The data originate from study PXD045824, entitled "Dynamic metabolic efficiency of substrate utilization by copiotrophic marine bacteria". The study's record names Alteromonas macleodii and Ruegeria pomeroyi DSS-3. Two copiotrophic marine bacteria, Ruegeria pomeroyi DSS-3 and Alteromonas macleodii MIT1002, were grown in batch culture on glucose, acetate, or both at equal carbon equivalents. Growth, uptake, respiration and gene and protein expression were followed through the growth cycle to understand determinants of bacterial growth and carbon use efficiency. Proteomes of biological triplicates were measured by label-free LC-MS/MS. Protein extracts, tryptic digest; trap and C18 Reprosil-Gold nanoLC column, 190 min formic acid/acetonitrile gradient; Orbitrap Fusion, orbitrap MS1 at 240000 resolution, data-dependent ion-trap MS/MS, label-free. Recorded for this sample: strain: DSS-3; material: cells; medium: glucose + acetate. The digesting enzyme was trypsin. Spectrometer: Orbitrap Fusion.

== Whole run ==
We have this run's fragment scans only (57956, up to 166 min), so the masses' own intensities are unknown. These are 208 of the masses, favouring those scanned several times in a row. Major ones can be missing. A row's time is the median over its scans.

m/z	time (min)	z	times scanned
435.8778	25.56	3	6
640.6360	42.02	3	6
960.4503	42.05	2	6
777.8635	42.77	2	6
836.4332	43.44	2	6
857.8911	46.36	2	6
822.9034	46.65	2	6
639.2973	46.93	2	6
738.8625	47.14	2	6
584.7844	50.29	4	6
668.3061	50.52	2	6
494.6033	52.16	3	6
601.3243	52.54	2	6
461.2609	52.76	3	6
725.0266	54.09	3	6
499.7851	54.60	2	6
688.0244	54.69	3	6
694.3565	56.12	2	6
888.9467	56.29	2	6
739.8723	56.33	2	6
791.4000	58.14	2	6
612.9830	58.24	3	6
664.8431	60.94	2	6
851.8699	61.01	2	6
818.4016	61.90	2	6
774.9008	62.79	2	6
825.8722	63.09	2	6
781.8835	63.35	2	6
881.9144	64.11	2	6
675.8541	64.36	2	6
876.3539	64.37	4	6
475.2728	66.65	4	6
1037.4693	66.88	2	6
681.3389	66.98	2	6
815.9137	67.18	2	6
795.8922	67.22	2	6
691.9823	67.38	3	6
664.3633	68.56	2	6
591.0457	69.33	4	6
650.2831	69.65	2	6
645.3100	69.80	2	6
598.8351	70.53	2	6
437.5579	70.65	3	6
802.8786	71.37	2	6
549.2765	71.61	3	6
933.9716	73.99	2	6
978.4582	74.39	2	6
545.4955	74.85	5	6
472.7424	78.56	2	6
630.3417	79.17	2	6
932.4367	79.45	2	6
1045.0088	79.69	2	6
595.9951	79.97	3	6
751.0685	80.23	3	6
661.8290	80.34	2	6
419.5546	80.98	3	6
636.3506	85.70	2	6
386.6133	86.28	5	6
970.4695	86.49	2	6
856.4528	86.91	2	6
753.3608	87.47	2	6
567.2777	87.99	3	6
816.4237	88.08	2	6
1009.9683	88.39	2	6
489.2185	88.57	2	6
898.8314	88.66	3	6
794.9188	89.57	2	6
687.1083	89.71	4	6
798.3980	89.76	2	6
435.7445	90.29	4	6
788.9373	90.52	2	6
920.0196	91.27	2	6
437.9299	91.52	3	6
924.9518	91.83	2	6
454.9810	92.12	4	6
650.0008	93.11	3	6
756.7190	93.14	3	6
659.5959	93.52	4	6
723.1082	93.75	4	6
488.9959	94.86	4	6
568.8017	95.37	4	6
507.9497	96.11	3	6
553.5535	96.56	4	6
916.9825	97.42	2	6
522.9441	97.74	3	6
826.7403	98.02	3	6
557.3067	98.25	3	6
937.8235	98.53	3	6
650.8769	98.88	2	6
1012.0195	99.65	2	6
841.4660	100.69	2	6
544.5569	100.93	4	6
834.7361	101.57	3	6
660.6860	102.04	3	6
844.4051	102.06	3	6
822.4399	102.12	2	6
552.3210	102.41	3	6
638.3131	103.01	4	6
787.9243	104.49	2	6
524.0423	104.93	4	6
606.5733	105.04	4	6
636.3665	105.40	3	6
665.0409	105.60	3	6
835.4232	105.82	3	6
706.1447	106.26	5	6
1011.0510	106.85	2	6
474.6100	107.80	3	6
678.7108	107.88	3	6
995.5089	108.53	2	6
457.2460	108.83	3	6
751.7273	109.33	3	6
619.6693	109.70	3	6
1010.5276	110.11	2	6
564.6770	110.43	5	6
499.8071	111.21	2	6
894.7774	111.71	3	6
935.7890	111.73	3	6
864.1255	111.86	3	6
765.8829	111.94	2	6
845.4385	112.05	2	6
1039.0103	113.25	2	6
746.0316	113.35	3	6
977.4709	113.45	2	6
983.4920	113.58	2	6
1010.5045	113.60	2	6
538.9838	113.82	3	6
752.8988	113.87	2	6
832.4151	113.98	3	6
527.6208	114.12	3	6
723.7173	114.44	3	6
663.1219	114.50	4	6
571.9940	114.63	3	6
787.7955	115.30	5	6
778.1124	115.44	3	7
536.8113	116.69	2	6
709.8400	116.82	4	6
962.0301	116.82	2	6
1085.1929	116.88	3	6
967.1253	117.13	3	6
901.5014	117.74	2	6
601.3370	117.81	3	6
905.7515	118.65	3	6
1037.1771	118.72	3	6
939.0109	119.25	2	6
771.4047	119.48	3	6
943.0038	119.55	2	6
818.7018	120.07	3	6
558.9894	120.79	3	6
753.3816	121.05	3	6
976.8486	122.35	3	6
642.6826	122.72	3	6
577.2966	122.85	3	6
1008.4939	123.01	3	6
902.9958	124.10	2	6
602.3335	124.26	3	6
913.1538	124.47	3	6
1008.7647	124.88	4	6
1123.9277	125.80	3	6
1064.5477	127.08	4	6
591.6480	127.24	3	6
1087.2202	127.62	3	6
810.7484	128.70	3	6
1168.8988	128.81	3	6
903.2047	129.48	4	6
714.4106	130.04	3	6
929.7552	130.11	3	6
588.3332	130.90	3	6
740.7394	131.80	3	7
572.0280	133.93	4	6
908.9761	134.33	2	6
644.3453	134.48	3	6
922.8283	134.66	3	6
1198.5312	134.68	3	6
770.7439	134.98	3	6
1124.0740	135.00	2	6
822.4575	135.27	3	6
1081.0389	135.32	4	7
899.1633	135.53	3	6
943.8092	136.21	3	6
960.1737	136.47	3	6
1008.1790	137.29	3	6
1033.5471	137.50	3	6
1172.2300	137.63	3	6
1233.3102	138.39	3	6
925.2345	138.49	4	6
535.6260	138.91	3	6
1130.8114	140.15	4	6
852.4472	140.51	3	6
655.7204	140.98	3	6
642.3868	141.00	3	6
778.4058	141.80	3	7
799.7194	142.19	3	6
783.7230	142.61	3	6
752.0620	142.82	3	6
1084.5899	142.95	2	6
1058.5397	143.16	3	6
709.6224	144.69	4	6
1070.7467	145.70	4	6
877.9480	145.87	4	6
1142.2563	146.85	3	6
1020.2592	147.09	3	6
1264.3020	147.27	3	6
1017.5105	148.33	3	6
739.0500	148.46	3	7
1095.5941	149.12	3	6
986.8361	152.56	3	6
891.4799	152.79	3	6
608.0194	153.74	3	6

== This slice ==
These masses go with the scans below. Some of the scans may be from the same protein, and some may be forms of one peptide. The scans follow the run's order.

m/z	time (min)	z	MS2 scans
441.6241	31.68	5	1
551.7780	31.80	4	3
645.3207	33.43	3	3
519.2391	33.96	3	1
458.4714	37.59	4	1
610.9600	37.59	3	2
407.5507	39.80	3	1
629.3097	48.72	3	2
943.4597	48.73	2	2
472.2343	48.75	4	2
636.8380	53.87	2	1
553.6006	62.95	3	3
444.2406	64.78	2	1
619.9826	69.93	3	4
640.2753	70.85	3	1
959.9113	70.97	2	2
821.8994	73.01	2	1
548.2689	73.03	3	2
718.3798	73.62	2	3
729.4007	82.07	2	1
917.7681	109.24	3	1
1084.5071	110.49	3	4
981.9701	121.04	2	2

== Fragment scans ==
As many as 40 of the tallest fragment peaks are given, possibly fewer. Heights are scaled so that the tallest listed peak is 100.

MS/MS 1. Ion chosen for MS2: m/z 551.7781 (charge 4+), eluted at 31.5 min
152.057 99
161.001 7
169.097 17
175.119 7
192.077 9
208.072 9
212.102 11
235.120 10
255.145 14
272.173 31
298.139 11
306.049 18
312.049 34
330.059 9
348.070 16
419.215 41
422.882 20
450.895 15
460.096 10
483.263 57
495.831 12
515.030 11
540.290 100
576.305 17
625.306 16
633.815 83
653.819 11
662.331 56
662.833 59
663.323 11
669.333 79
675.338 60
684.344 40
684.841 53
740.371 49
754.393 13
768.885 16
Interpreted peaks: y1 175.119, y2 272.173, y4 483.263, y5 540.290, y6 669.333, y7 740.371, y8²⁺ 419.215, b11²⁺ 576.305, b12²⁺ 633.815, b12³⁺ 422.882, b13²⁺ 684.344, y2-NH3 255.145, b12-NH3²⁺ 625.306, b13-H2O²⁺ 675.338, PA internal 169.097, PN internal 212.102, PAE internal 298.139, b13²⁺ isotope 684.841
Interpretation: NRGVKPNRGGDDTPAEGPNPR (strong)

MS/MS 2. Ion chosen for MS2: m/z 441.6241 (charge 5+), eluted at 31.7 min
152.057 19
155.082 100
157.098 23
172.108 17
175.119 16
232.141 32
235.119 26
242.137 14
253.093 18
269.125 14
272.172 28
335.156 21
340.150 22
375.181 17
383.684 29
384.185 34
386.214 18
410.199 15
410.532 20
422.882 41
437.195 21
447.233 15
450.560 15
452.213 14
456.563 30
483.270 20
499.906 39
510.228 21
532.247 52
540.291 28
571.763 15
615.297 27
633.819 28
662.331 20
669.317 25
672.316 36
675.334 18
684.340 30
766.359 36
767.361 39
The same neutral mass as scan 1, at another charge and at about the same time. Shared peaks include scan 1's b12²⁺, b12³⁺, b13²⁺, y1, y2, y4 and y5.
Interpreted peaks: y1 175.119, y2 272.172, y3 386.214, y4 483.270, y4²⁺ 242.137, y5 540.291, b12²⁺ 633.819, b12³⁺ 422.882, b13²⁺ 684.340, b13³⁺ 456.563, b13-H2O²⁺ 675.334, GPN internal 269.125, PAEGP internal 452.213
Interpretation: NRGVKPNRGGDDTPAEGPNPR (strong)

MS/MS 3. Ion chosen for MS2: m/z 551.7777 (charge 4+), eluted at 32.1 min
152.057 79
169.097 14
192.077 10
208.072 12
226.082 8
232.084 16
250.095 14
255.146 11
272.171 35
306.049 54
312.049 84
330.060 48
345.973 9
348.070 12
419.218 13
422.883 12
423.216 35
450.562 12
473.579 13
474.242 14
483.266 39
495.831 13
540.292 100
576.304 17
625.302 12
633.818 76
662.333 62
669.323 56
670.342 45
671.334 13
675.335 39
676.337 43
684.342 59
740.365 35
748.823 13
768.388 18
Same precursor as scan 1. Shared peaks include that scan's b12³⁺, b13²⁺, y2, y4, y5, y6, y7 and y8²⁺.
Interpreted peaks: y2 272.171, y4 483.266, y5 540.292, y6 669.323, y7 740.365, y8²⁺ 419.218, b11²⁺ 576.304, b12²⁺ 633.818, b12³⁺ 422.883, b13²⁺ 684.342, b15²⁺ 768.388, y2-NH3 255.146, b12-NH3²⁺ 625.302, b13-H2O²⁺ 675.335, PA internal 169.097
Interpretation: NRGVKPNRGGDDTPAEGPNPR (strong)

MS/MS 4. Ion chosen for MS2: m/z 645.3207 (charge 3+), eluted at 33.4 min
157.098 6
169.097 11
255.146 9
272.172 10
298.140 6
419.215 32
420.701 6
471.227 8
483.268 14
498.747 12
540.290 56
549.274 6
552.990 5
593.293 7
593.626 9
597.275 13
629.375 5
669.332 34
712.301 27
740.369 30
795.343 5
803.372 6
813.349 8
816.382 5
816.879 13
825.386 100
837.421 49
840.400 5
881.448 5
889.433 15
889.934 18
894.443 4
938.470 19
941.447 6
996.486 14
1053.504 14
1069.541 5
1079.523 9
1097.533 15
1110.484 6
Against scan 3, the neutral mass is about 270.14 Da lighter. The peaks in common include that scan's y2, y4, y5, y6, y7 and y8²⁺. Moved by the same mass, divided by the ion's charge: scan 3's b12²⁺ to 498.747 (b10²⁺ here), b13²⁺ to 549.274 (b11²⁺ here).
Interpreted peaks: y2 272.172, y4 483.268, y5 540.290, y6 669.332, y7 740.369, y8 837.421, y8²⁺ 419.215, y9 938.470, y10 1053.504, y16²⁺ 825.386, y17²⁺ 889.433, y17³⁺ 593.293, b2 157.098, b10 996.486, b10²⁺ 498.747, b11 1097.533, b11²⁺ 549.274, y2-NH3 255.146, y16-H2O²⁺ 816.382, y16-NH3²⁺ 816.879, b11-H2O 1079.523, a11 1069.541, PA internal 169.097, PAE internal 298.140, PNRGGD internal 597.275, y17³⁺ isotope 593.626, y17²⁺ isotope 889.934
Interpretation: GVKPNRGGDDTPAEGPNPR (very strong)

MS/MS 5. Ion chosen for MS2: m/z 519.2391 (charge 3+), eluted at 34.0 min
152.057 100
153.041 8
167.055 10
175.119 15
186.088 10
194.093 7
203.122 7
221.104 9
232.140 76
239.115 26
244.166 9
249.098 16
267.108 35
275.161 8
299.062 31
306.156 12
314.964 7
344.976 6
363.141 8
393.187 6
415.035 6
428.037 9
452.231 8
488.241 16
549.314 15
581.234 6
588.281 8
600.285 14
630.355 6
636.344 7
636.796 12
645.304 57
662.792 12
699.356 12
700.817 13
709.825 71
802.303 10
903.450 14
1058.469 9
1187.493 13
Interpreted peaks: y1 175.119, y2 232.140, y8²⁺ 488.241, y10²⁺ 588.281, y11²⁺ 645.304, y12²⁺ 709.825, b2 267.108, b5 581.234, b11²⁺ 662.792, y5-NH3 600.285, y6-NH3 699.356, y11-NH3²⁺ 636.796, y12-H2O²⁺ 700.817, b2-H2O 249.098, b3-H2O 363.141, a2 239.115, NA internal 186.088
Interpretation: HENAEC[+57.0215]VVNRDGR (very strong)

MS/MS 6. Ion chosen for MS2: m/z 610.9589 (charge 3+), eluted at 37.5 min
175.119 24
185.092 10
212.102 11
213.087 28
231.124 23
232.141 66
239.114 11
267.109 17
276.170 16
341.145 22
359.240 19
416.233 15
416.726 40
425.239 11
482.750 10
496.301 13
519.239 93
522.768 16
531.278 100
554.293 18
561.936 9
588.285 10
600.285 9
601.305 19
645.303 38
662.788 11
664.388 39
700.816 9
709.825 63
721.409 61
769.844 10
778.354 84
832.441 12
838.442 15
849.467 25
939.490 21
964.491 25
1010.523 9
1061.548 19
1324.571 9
Against scan 5, the neutral mass is about 275.16 Da heavier. Shared peaks include scan 5's y1, y2, y10²⁺, y11²⁺ and y12²⁺.
Interpreted peaks: y1 175.119, y2 232.141, y10²⁺ 588.285, y11²⁺ 645.303, y12²⁺ 709.825, y13²⁺ 778.354, y13³⁺ 519.239, y14³⁺ 561.936, b2 276.170, y5-NH3 600.285, y12-H2O²⁺ 700.816, y13-NH3²⁺ 769.844
Interpretation: FKHENAEC[+57.0215]VVNRDGR (strong)
Likely co-fragmented peptide: GTPDQGPAHALR (2+, m/z 610.31): y3 359.240, y4 496.301, y6 664.388, y7 721.409, y8 849.467, y9 964.491, y10 1061.548

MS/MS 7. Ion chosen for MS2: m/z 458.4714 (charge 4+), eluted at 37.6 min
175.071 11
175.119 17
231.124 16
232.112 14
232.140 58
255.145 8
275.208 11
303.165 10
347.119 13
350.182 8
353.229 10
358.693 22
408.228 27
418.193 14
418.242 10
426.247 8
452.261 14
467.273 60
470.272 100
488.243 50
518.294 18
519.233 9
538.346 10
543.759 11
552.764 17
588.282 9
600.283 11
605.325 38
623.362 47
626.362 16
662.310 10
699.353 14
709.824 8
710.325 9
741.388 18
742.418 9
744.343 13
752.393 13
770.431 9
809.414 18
The same neutral mass as scan 6, at another charge and at about the same time. Recurring here: that scan's y1, y2, y10²⁺, y12²⁺ and y13³⁺.
Interpreted peaks: y1 175.119, y2 232.140, y6²⁺ 358.693, y7²⁺ 408.228, y8²⁺ 488.243, y9²⁺ 552.764, y10²⁺ 588.282, y12²⁺ 709.824, y13³⁺ 519.233, y5-NH3 600.283, y6-NH3 699.353, y6-NH3²⁺ 350.182, y9-H2O²⁺ 543.759, b6-NH3 710.325
Interpretation: FKHENAEC[+57.0215]VVNRDGR (very strong)
Likely co-fragmented peptide: SSDGVPTPR (2+, m/z 458.23): b2 175.071, b4 347.119, y4 470.272, y6 626.362, y7 741.388

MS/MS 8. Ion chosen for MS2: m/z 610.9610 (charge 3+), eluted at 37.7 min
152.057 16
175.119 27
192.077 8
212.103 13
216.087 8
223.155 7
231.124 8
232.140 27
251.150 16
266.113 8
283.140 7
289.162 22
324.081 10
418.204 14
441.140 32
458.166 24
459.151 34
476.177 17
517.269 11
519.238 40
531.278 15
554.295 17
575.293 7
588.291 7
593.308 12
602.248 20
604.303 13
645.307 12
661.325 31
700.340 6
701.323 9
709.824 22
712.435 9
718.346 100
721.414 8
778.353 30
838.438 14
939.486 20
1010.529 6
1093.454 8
Same neutral mass as scan 7, in a different charge state and at about the same time. Shared peaks include that scan's y1, y2, y12²⁺ and y13³⁺.
Interpreted peaks: y1 175.119, y2 232.140, y11²⁺ 645.307, y12²⁺ 709.824, y13²⁺ 778.353, y13³⁺ 519.238
Interpretation: FKHENAEC[+57.0215]VVNRDGR (strong)

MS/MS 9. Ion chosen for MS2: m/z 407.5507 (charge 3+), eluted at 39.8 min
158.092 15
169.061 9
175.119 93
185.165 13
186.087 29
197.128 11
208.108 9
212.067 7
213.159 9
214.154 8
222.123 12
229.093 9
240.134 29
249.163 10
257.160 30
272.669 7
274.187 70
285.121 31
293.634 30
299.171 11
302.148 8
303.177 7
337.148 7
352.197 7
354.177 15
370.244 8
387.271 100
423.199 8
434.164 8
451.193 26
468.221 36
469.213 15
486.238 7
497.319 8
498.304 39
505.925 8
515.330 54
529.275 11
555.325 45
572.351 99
Interpreted peaks: y1 175.119, y2 274.187, y3 387.271, y4 515.330, y5 572.351, y1-NH3 158.092, y2-NH3 257.160, y3-NH3 370.244, y4-H2O 497.319, y4-NH3 498.304, y5-NH3 555.325, b2-H2O 240.134, b3-H2O 354.177, b4-H2O 468.221, IV-CO internal 185.165, GQ internal 186.087, IV internal 213.159, NN internal 229.093, GQI internal 299.171
Interpretation: EKNNYGQIVR (very strong)

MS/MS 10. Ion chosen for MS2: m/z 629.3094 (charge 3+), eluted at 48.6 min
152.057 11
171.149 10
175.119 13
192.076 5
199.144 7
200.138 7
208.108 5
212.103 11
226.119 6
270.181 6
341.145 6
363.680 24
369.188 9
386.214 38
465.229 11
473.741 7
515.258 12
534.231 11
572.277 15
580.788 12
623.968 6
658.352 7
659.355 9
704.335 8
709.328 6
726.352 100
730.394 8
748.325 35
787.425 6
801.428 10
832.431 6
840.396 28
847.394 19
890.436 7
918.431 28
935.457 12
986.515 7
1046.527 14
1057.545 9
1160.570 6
Interpreted peaks: y1 175.119, y3 386.214, y4 515.258, y6 726.352, y6²⁺ 363.680, y7 840.396, b6 748.325, b7 847.394, b8 918.431, b9 1046.527, b10 1160.570, b10²⁺ 580.788, y3-NH3 369.188, y6-NH3 709.328, b10-NH3²⁺ 572.277, a8 890.436, AK internal 200.138, NP internal 212.103, PNE internal 341.145, DDRF internal 534.231
Interpretation: VDDRFDVAKNPNEPNR (very strong)

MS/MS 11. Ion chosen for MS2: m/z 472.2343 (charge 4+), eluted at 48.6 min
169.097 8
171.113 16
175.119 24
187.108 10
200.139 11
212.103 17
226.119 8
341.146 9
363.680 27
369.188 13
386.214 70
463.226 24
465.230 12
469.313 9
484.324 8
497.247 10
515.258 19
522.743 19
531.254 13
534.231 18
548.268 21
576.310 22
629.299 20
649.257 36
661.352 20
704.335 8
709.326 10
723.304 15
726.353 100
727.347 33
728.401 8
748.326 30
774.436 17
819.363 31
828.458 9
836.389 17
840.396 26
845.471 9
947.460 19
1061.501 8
The same neutral mass as scan 10, at another charge and at about the same time. Recurring here: scan 10's b6, y1, y3, y4, y6, y6²⁺ and y7.
Interpreted peaks: y1 175.119, y3 386.214, y4 515.258, y5 629.299, y6 726.353, y6²⁺ 363.680, y7 840.396, b6 748.326, y3-NH3 369.188, y4-H2O 497.247, y6-NH3 709.326, a2 187.108, VA internal 171.113, AK internal 200.139, NP internal 212.103, PNE internal 341.146, DDRF internal 534.231
Interpretation: VDDRFDVAKNPNEPNR (strong)

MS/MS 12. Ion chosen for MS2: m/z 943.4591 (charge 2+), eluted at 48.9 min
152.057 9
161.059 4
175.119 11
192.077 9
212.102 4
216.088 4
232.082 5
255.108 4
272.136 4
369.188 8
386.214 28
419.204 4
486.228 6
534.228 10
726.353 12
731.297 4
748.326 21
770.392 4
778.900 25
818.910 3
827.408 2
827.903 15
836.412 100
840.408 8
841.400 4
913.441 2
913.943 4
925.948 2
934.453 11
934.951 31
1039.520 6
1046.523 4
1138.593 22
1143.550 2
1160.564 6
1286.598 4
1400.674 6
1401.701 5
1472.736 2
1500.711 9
The same neutral mass as scan 10, in a different charge state and at about the same time. The peaks in common include that scan's b6, b9, b10, y1, y3 and y6.
Interpreted peaks: y1 175.119, y3 386.214, y6 726.353, y9 1039.520, y10 1138.593, y12 1400.674, y13²⁺ 778.900, y14²⁺ 836.412, b4 486.228, b6 748.326, b9 1046.523, b10 1160.564, b13 1500.711, y2-NH3 272.136, y3-NH3 369.188, y13-NH3²⁺ 770.392, y14-H2O²⁺ 827.408, y14-NH3²⁺ 827.903, b6-NH3 731.297, b10-NH3 1143.550, precursor-H2O²⁺ 934.453, precursor-NH3²⁺ 934.951, NP internal 212.102, DRF internal 419.204, DDRF internal 534.228
Interpretation: VDDRFDVAKNPNEPNR (very strong)

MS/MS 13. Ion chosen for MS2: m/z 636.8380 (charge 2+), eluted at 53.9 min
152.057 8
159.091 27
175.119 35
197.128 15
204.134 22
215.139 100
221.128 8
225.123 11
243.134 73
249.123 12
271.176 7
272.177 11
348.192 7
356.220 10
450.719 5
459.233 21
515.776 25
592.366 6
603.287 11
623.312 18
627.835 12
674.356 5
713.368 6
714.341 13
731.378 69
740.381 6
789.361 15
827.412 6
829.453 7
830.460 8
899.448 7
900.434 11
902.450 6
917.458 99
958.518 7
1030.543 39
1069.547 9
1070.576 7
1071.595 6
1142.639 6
Interpreted peaks: y2 204.134, y6 674.356, y7 731.378, y8 917.458, y8²⁺ 459.233, y9 1030.543, y9²⁺ 515.776, b2 243.134, b3 356.220, b6 713.368, b9 1069.547, y8-H2O 899.448, y8-NH3 900.434, y8-NH3²⁺ 450.719, b2-H2O 225.123, a2 215.139, precursor-H2O²⁺ 627.835, immonium W 159.091
Interpretation: EIIWGNRAEGK (very strong)

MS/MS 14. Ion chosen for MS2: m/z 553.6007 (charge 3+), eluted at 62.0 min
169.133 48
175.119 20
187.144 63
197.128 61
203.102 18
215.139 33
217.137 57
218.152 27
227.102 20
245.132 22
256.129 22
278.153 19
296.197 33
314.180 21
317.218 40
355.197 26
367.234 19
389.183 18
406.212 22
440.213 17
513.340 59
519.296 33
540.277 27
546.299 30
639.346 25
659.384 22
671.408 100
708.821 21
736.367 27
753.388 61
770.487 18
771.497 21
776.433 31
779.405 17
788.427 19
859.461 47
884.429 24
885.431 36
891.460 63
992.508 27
Interpreted peaks: y2 278.153, y11-H2O²⁺ 540.277, a2 203.102
Interpretation: TEM[+15.9949]ALTGPAAGHDLMK (weak); else TEMALTGPAAGHDLM[+15.9949]K (very weak)
Likely co-fragmented peptide: LTDGTVIQMK (2+, m/z 553.30): b2 215.139, y3 406.212, y4 519.296, y7 776.433, y8 891.460, y9 992.508

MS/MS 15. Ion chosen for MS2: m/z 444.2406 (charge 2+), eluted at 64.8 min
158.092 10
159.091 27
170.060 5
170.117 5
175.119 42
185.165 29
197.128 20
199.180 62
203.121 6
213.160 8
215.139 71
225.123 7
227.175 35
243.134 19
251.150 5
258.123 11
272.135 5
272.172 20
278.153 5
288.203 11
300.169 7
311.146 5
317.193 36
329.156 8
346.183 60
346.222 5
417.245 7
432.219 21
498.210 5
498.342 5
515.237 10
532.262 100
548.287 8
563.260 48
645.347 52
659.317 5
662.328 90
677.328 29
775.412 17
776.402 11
Compared with scan 13, the neutral mass is about 385.19 Da lighter. Shared peaks include that scan's b2. Shifted by that mass: scan 13's y7 to 346.183 (y3 here), y8 to 532.262 (y4 here), y9 to 645.347 (y5 here).
Interpreted peaks: y1 175.119, y3 346.183, y4 532.262, y5 645.347, b2 243.134, y1-NH3 158.092, y2-NH3 272.135, y3-NH3 329.156, y4-NH3 515.237, y4-NH3²⁺ 258.123, b2-H2O 225.123, a2 215.139, IW internal 300.169, immonium W 159.091
Interpretation: EIIWGNR (very strong)
Likely co-fragmented peptide: LLVMDAAR (2+, m/z 444.75): b2 227.175, y3 317.193, y4 432.219, y5 563.260, y6 662.328, y7 775.412

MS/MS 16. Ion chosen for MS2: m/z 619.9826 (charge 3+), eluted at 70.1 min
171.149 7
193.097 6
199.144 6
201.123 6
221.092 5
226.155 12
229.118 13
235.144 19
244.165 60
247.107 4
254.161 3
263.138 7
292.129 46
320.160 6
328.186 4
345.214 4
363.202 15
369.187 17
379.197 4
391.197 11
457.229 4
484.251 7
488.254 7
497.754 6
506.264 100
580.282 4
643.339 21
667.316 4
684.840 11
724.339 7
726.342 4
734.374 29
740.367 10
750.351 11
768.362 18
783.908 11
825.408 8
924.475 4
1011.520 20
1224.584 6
Interpreted peaks: y2 244.165, y3 345.214, y6 643.339, y9 1011.520, y9²⁺ 506.264, y12²⁺ 684.840, y13²⁺ 734.374, y14²⁺ 783.908, b3 292.129, b4 391.197, y2-H2O 226.155, y3-NH3 328.186, y9-NH3²⁺ 497.754, a4 363.202, VV-CO internal 171.149, GY-CO internal 193.097, VV internal 199.144, VE-CO internal 201.123, GY internal 221.092, VE internal 229.118, YV-CO internal 235.144, PR internal 254.161, YV internal 263.138, GYV internal 320.160, DPR internal 369.187, VEID internal 457.229, PRDPN internal 580.282, PRDPNS internal 667.316
Interpretation: AGYVVEIDPRDPNSTPK (strong)

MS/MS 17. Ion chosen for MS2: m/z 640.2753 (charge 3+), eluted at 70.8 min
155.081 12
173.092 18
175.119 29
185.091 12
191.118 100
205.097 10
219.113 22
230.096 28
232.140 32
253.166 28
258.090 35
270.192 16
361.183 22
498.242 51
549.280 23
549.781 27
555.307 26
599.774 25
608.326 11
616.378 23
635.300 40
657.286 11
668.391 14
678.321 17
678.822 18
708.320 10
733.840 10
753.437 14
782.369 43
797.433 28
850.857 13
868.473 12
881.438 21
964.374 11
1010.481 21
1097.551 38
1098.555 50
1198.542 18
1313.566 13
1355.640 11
Interpreted peaks: y1 175.119, y2 232.140, y3 361.183, y4 498.242, y5 635.300, y6 782.369, y7 881.438, y8 1010.481, y10 1198.542, y10²⁺ 599.774, y11 1313.566, y11²⁺ 657.286, y15²⁺ 850.857, b2 219.113, a2 191.118, FG internal 205.097
Interpretation: AFGDNTDGMEVFHHEGR (very strong)
Likely co-fragmented peptide: LRPGMIEATTQPC[+57.0215]PSC[+57.0215]HGTGLIR (4+, m/z 638.82): b2 270.192, b5 555.307, y6 616.378, b6 668.391, y7 753.437, b7 797.433, b8 868.473, y10 1097.551

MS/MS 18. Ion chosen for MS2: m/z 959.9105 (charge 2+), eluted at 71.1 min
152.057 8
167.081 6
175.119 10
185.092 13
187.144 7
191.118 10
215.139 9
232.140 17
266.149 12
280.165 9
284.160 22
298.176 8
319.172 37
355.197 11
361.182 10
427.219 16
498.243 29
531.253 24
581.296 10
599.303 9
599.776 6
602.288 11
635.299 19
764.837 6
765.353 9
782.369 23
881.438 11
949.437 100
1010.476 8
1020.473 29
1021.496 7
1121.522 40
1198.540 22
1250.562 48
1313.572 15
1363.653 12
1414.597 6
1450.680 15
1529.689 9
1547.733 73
Same neutral mass as scan 17, in a different charge state and at about the same time. Shared peaks include scan 17's y4, y5, y6, y7, y8, y10, y10²⁺ and y11.
Interpreted peaks: y1 175.119, y2 232.140, y3 361.182, y4 498.243, y5 635.299, y6 782.369, y7 881.438, y8 1010.476, y10 1198.540, y10²⁺ 599.776, y11 1313.572, y13²⁺ 764.837, a2 191.118
Interpretation: AFGDNTDGMEVFHHEGR (very strong)
Likely co-fragmented peptide: LTSAPSIETAPSYAPDGSR (2+, m/z 960.47): b2 215.139, y3 319.172, y5 531.253, y6 602.288, y7 765.353, y9 949.437, y10 1020.473, y11 1121.522, y12 1250.562, y13 1363.653, y14 1450.680, y15 1547.733

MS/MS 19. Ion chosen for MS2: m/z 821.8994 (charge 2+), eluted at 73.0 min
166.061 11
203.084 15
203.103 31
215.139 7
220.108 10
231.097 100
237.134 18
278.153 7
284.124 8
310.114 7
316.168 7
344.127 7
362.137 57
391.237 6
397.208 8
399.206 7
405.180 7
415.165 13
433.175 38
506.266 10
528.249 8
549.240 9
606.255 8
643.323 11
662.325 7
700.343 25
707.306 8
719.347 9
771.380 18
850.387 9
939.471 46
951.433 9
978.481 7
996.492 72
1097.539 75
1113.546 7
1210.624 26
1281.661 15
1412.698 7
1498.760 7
Interpreted peaks: y2 278.153, y3 391.237, y4 506.266, y5 643.323, y6 700.343, y7 771.380, y9 939.471, y10 996.492, y11 1097.539, y12 1210.624, y13 1281.661, y14 1412.698, b2 231.097, b3 362.137, b4 433.175, y10-H2O 978.481, b3-H2O 344.127, b4-H2O 415.165, b5-H2O 528.249, a2 203.103, a4 405.180, MA internal 203.084, LT internal 215.139, GHD internal 310.114, MAL internal 316.168, PAAGHD internal 549.240
Interpretation: TEMALTGPAAGHDLMK (very strong)

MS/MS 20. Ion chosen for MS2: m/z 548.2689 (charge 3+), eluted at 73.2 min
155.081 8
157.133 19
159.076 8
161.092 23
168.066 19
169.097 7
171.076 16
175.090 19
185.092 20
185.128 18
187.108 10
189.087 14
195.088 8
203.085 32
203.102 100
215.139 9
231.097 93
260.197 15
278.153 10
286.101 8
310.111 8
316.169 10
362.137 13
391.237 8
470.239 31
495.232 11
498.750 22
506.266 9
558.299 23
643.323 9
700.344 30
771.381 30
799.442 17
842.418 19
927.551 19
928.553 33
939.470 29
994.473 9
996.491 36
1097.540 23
The same neutral mass as scan 19, in a different charge state and at about the same time. Shared peaks include that scan's y3, y4, y5, y6, y7, y9, y10 and y11.
Interpreted peaks: y2 278.153, y3 391.237, y4 506.266, y5 643.323, y6 700.344, y7 771.381, y8 842.418, y9 939.470, y9²⁺ 470.239, y10 996.491, y10²⁺ 498.750, y11 1097.540, b2 231.097, b3 362.137, a2 203.102, GP internal 155.081, AL-CO internal 157.133, TG internal 159.076, PA internal 169.097, MA-CO internal 175.090, AL internal 185.128, GH internal 195.088, MA internal 203.085, LT internal 215.139, MAL internal 316.169
Interpretation: TEMALTGPAAGHDLMK (very strong)

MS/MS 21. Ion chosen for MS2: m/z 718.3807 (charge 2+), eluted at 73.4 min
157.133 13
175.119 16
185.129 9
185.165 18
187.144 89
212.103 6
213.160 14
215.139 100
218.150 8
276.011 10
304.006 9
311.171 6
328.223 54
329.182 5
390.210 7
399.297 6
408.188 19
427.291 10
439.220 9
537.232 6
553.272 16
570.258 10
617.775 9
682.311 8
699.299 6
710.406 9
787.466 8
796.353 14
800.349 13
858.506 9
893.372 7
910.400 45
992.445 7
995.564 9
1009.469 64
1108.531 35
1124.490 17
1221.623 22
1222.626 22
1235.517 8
Interpreted peaks: y1 175.119, y3 390.210, y4 553.272, y5 682.311, y6 796.353, y7 910.400, y8 1009.469, y9 1108.531, y10 1221.623, b2 215.139, b3 328.223, b4 427.291, y7-NH3 893.372, y8-NH3 992.445, a2 187.144, a4 399.297, LV-CO internal 185.165, LV internal 213.160, y10 isotope 1222.626
Interpretation: TLLVVNNEYTNR (very strong)
Likely co-fragmented peptide: QTVIHAALASGGLAK (2+, m/z 718.91): y2 218.150, b3 329.182, y9 787.466, y10 858.506, y11 995.564

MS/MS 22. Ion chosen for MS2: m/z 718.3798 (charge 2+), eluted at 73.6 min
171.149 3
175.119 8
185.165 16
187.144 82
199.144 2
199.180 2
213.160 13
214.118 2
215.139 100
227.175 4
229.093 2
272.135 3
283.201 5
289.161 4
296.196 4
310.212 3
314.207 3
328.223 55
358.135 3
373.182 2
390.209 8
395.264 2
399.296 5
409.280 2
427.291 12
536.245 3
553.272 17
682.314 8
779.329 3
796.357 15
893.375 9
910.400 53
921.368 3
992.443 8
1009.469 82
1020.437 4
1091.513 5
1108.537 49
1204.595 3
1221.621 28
The same precursor as scan 21 and at about the same time. Shared peaks include that scan's y3, y4, y5, y6, y7, y8, y9 and y10.
Interpreted peaks: y1 175.119, y2 289.161, y3 390.209, y4 553.272, y5 682.314, y6 796.357, y7 910.400, y8 1009.469, y9 1108.537, y10 1221.621, b2 215.139, b3 328.223, b4 427.291, y2-NH3 272.135, y3-NH3 373.182, y4-NH3 536.245, y6-NH3 779.329, y7-NH3 893.375, y8-NH3 992.443, y9-NH3 1091.513, y10-NH3 1204.595, b3-H2O 310.212, b4-H2O 409.280, a2 187.144, a4 399.296, VV-CO internal 171.149, LV-CO internal 185.165, VV internal 199.144, LL-CO internal 199.180, LV internal 213.160, VN internal 214.118, LL internal 227.175, NN internal 229.093, NNE internal 358.135
Interpretation: TLLVVNNEYTNR (very strong)

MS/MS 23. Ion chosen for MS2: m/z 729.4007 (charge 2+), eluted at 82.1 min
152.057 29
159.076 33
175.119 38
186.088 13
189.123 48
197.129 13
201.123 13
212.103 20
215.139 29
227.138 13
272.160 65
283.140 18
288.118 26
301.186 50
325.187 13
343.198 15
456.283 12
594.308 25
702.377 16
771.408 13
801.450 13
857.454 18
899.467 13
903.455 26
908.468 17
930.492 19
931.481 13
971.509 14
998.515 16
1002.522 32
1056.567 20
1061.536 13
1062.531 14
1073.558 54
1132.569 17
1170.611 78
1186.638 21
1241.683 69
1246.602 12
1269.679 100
Interpreted peaks: y2 189.123, y9 903.455, y10 1002.522, y11 1073.558, y12 1186.638, b2 159.076, b3 272.160, b5 456.283, b10 1056.567, b12 1170.611, b13 1269.679, a13 1241.683, VT internal 201.123
Interpretation: SAIIAVTREDGGVIG (very strong)

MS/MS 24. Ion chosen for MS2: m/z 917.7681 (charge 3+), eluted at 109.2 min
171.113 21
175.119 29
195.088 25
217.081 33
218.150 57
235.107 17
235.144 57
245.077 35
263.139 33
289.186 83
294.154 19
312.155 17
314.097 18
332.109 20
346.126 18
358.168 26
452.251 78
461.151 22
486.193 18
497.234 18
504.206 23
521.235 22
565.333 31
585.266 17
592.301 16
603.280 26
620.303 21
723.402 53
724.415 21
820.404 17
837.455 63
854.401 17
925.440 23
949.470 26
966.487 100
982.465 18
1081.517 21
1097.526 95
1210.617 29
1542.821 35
Interpreted peaks: y2 218.150, y3 289.186, y4 452.251, y5 565.333, y7 723.402, y9 966.487, y10 1097.526, y11 1210.617, b2 263.139, b5 521.235, b6 620.303, b8 854.401, b9 925.440, b10 982.465, b5-NH3 504.206, b6-NH3 603.280, a2 235.144, DT internal 217.081, YA internal 235.107, DE internal 245.077, DTD-H2O internal 314.097, DTD internal 332.109, TDE internal 346.126, DTDE internal 461.151
Interpretation: YVSNGVYAAGVDTDELMENGTLYAAK (very strong)

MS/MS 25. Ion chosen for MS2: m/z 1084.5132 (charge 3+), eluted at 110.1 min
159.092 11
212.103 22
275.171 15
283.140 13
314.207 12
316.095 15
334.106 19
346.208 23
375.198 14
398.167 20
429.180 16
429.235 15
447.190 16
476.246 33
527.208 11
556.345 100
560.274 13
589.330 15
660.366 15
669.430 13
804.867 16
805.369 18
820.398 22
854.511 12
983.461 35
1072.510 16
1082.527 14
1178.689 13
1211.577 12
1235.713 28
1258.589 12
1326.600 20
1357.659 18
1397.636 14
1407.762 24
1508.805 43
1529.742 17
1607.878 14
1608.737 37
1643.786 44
Interpreted peaks: y3 375.198, y4 476.246, y5 589.330, y6 660.366, y7 820.398, y8 983.461, y9 1082.527, y10 1211.577, y11 1326.600, y12 1397.636, y14 1608.737, y14²⁺ 804.867, b10 1072.510, b11 1258.589, b12 1357.659, b14 1529.742, b15 1643.786, NP internal 212.103, ANP internal 283.140, PNAD internal 398.167, PNADE internal 527.208, immonium W 159.092, y14²⁺ isotope 805.369
Interpretation: LGATTMDRPEWVTANPNADEVYC[+57.0215]ALTNNK (strong)

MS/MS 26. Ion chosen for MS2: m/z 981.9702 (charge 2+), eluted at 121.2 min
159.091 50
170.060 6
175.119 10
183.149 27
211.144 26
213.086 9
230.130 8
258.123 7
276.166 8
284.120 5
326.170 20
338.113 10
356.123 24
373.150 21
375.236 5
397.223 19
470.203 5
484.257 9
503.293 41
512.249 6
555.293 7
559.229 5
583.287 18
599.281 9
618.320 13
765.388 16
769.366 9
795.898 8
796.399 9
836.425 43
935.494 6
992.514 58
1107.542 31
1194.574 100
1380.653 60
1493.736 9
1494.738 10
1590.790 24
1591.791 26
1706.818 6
Interpreted peaks: y1 175.119, y2 276.166, y3 375.236, y4 503.293, y5 618.320, y6 765.388, y7 836.425, y8 935.494, y9 992.514, y10 1107.542, y11 1194.574, y12 1380.653, y13 1493.736, y14 1590.790, y14²⁺ 795.898, b2 258.123, b3 373.150, b4 470.203, b5 583.287, b6 769.366, a2 230.130, a5 555.293, PL-CO internal 183.149, PL internal 211.144, DP internal 213.086, DPL internal 326.170, PLW internal 397.223, PLWS internal 484.257, DPLW internal 512.249, PLWSD internal 599.281, immonium W 159.091, y14²⁺ isotope 796.399, y13 isotope 1494.738, y14 isotope 1591.791
Interpretation: WADPLWSDGVAFDQVTR (very strong)

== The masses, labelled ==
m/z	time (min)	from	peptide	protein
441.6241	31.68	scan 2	NRGVKPNRGGDDTPAEGPNPR	Twin-arginine translocation pathway signal sequence domain protein (Q5LSA8)
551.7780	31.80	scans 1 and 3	NRGVKPNRGGDDTPAEGPNPR	Twin-arginine translocation pathway signal sequence domain protein (Q5LSA8)
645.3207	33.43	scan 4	GVKPNRGGDDTPAEGPNPR	Twin-arginine translocation pathway signal sequence domain protein (Q5LSA8)
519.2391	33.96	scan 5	HENAEC[+57.0215]VVNRDGR	Twin-arginine translocation pathway signal sequence domain protein (Q5LSA8)
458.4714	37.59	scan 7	FKHENAEC[+57.0215]VVNRDGR	Twin-arginine translocation pathway signal sequence domain protein (Q5LSA8)
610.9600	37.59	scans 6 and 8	FKHENAEC[+57.0215]VVNRDGR	Twin-arginine translocation pathway signal sequence domain protein (Q5LSA8)
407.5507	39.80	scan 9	EKNNYGQIVR	Twin-arginine translocation pathway signal sequence domain protein (Q5LSA8)
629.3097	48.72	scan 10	VDDRFDVAKNPNEPNR	Twin-arginine translocation pathway signal sequence domain protein (Q5LSA8)
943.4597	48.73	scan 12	VDDRFDVAKNPNEPNR	Twin-arginine translocation pathway signal sequence domain protein (Q5LSA8)
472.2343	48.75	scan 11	VDDRFDVAKNPNEPNR	Twin-arginine translocation pathway signal sequence domain protein (Q5LSA8)
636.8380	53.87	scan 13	EIIWGNRAEGK	Twin-arginine translocation pathway signal sequence domain protein (Q5LSA8)
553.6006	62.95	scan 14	TEM[+15.9949]ALTGPAAGHDLMK (uncertain)	Twin-arginine translocation pathway signal sequence domain protein (Q5LSA8), if the peptide is right
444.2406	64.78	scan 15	EIIWGNR	Twin-arginine translocation pathway signal sequence domain protein (Q5LSA8)
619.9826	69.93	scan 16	AGYVVEIDPRDPNSTPK	Twin-arginine translocation pathway signal sequence domain protein (Q5LSA8)
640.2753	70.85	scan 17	AFGDNTDGMEVFHHEGR	Twin-arginine translocation pathway signal sequence domain protein (Q5LSA8)
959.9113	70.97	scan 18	AFGDNTDGMEVFHHEGR	Twin-arginine translocation pathway signal sequence domain protein (Q5LSA8)
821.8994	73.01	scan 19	TEMALTGPAAGHDLMK	Twin-arginine translocation pathway signal sequence domain protein (Q5LSA8)
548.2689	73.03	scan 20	TEMALTGPAAGHDLMK	Twin-arginine translocation pathway signal sequence domain protein (Q5LSA8)
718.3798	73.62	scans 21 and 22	TLLVVNNEYTNR	Twin-arginine translocation pathway signal sequence domain protein (Q5LSA8)
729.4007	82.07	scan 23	SAIIAVTREDGGVIG	Twin-arginine translocation pathway signal sequence domain protein (Q5LSA8)
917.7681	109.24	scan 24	YVSNGVYAAGVDTDELMENGTLYAAK	Twin-arginine translocation pathway signal sequence domain protein (Q5LSA8)
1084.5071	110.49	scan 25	LGATTMDRPEWVTANPNADEVYC[+57.0215]ALTNNK	Twin-arginine translocation pathway signal sequence domain protein (Q5LSA8)
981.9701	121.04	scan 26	WADPLWSDGVAFDQVTR	Twin-arginine translocation pathway signal sequence domain protein (Q5LSA8)

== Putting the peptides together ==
- Scans 1, 2, 3, 4, 5, 6, 7, 8, 9, 10, 11, 12, 13, 15, 16, 17, 18, 19, 20, 21, 22, 23, 24, 25 and 26: 16 peptides of Twin-arginine translocation pathway signal sequence domain protein (SPO1860, Q5LSA8). These scans cover residues 94-110, 119-158, 202-217, 285-317, 325-339, 356-381, 416-475 and 613-627 of its 627 residues. Scan 14 may belong here too.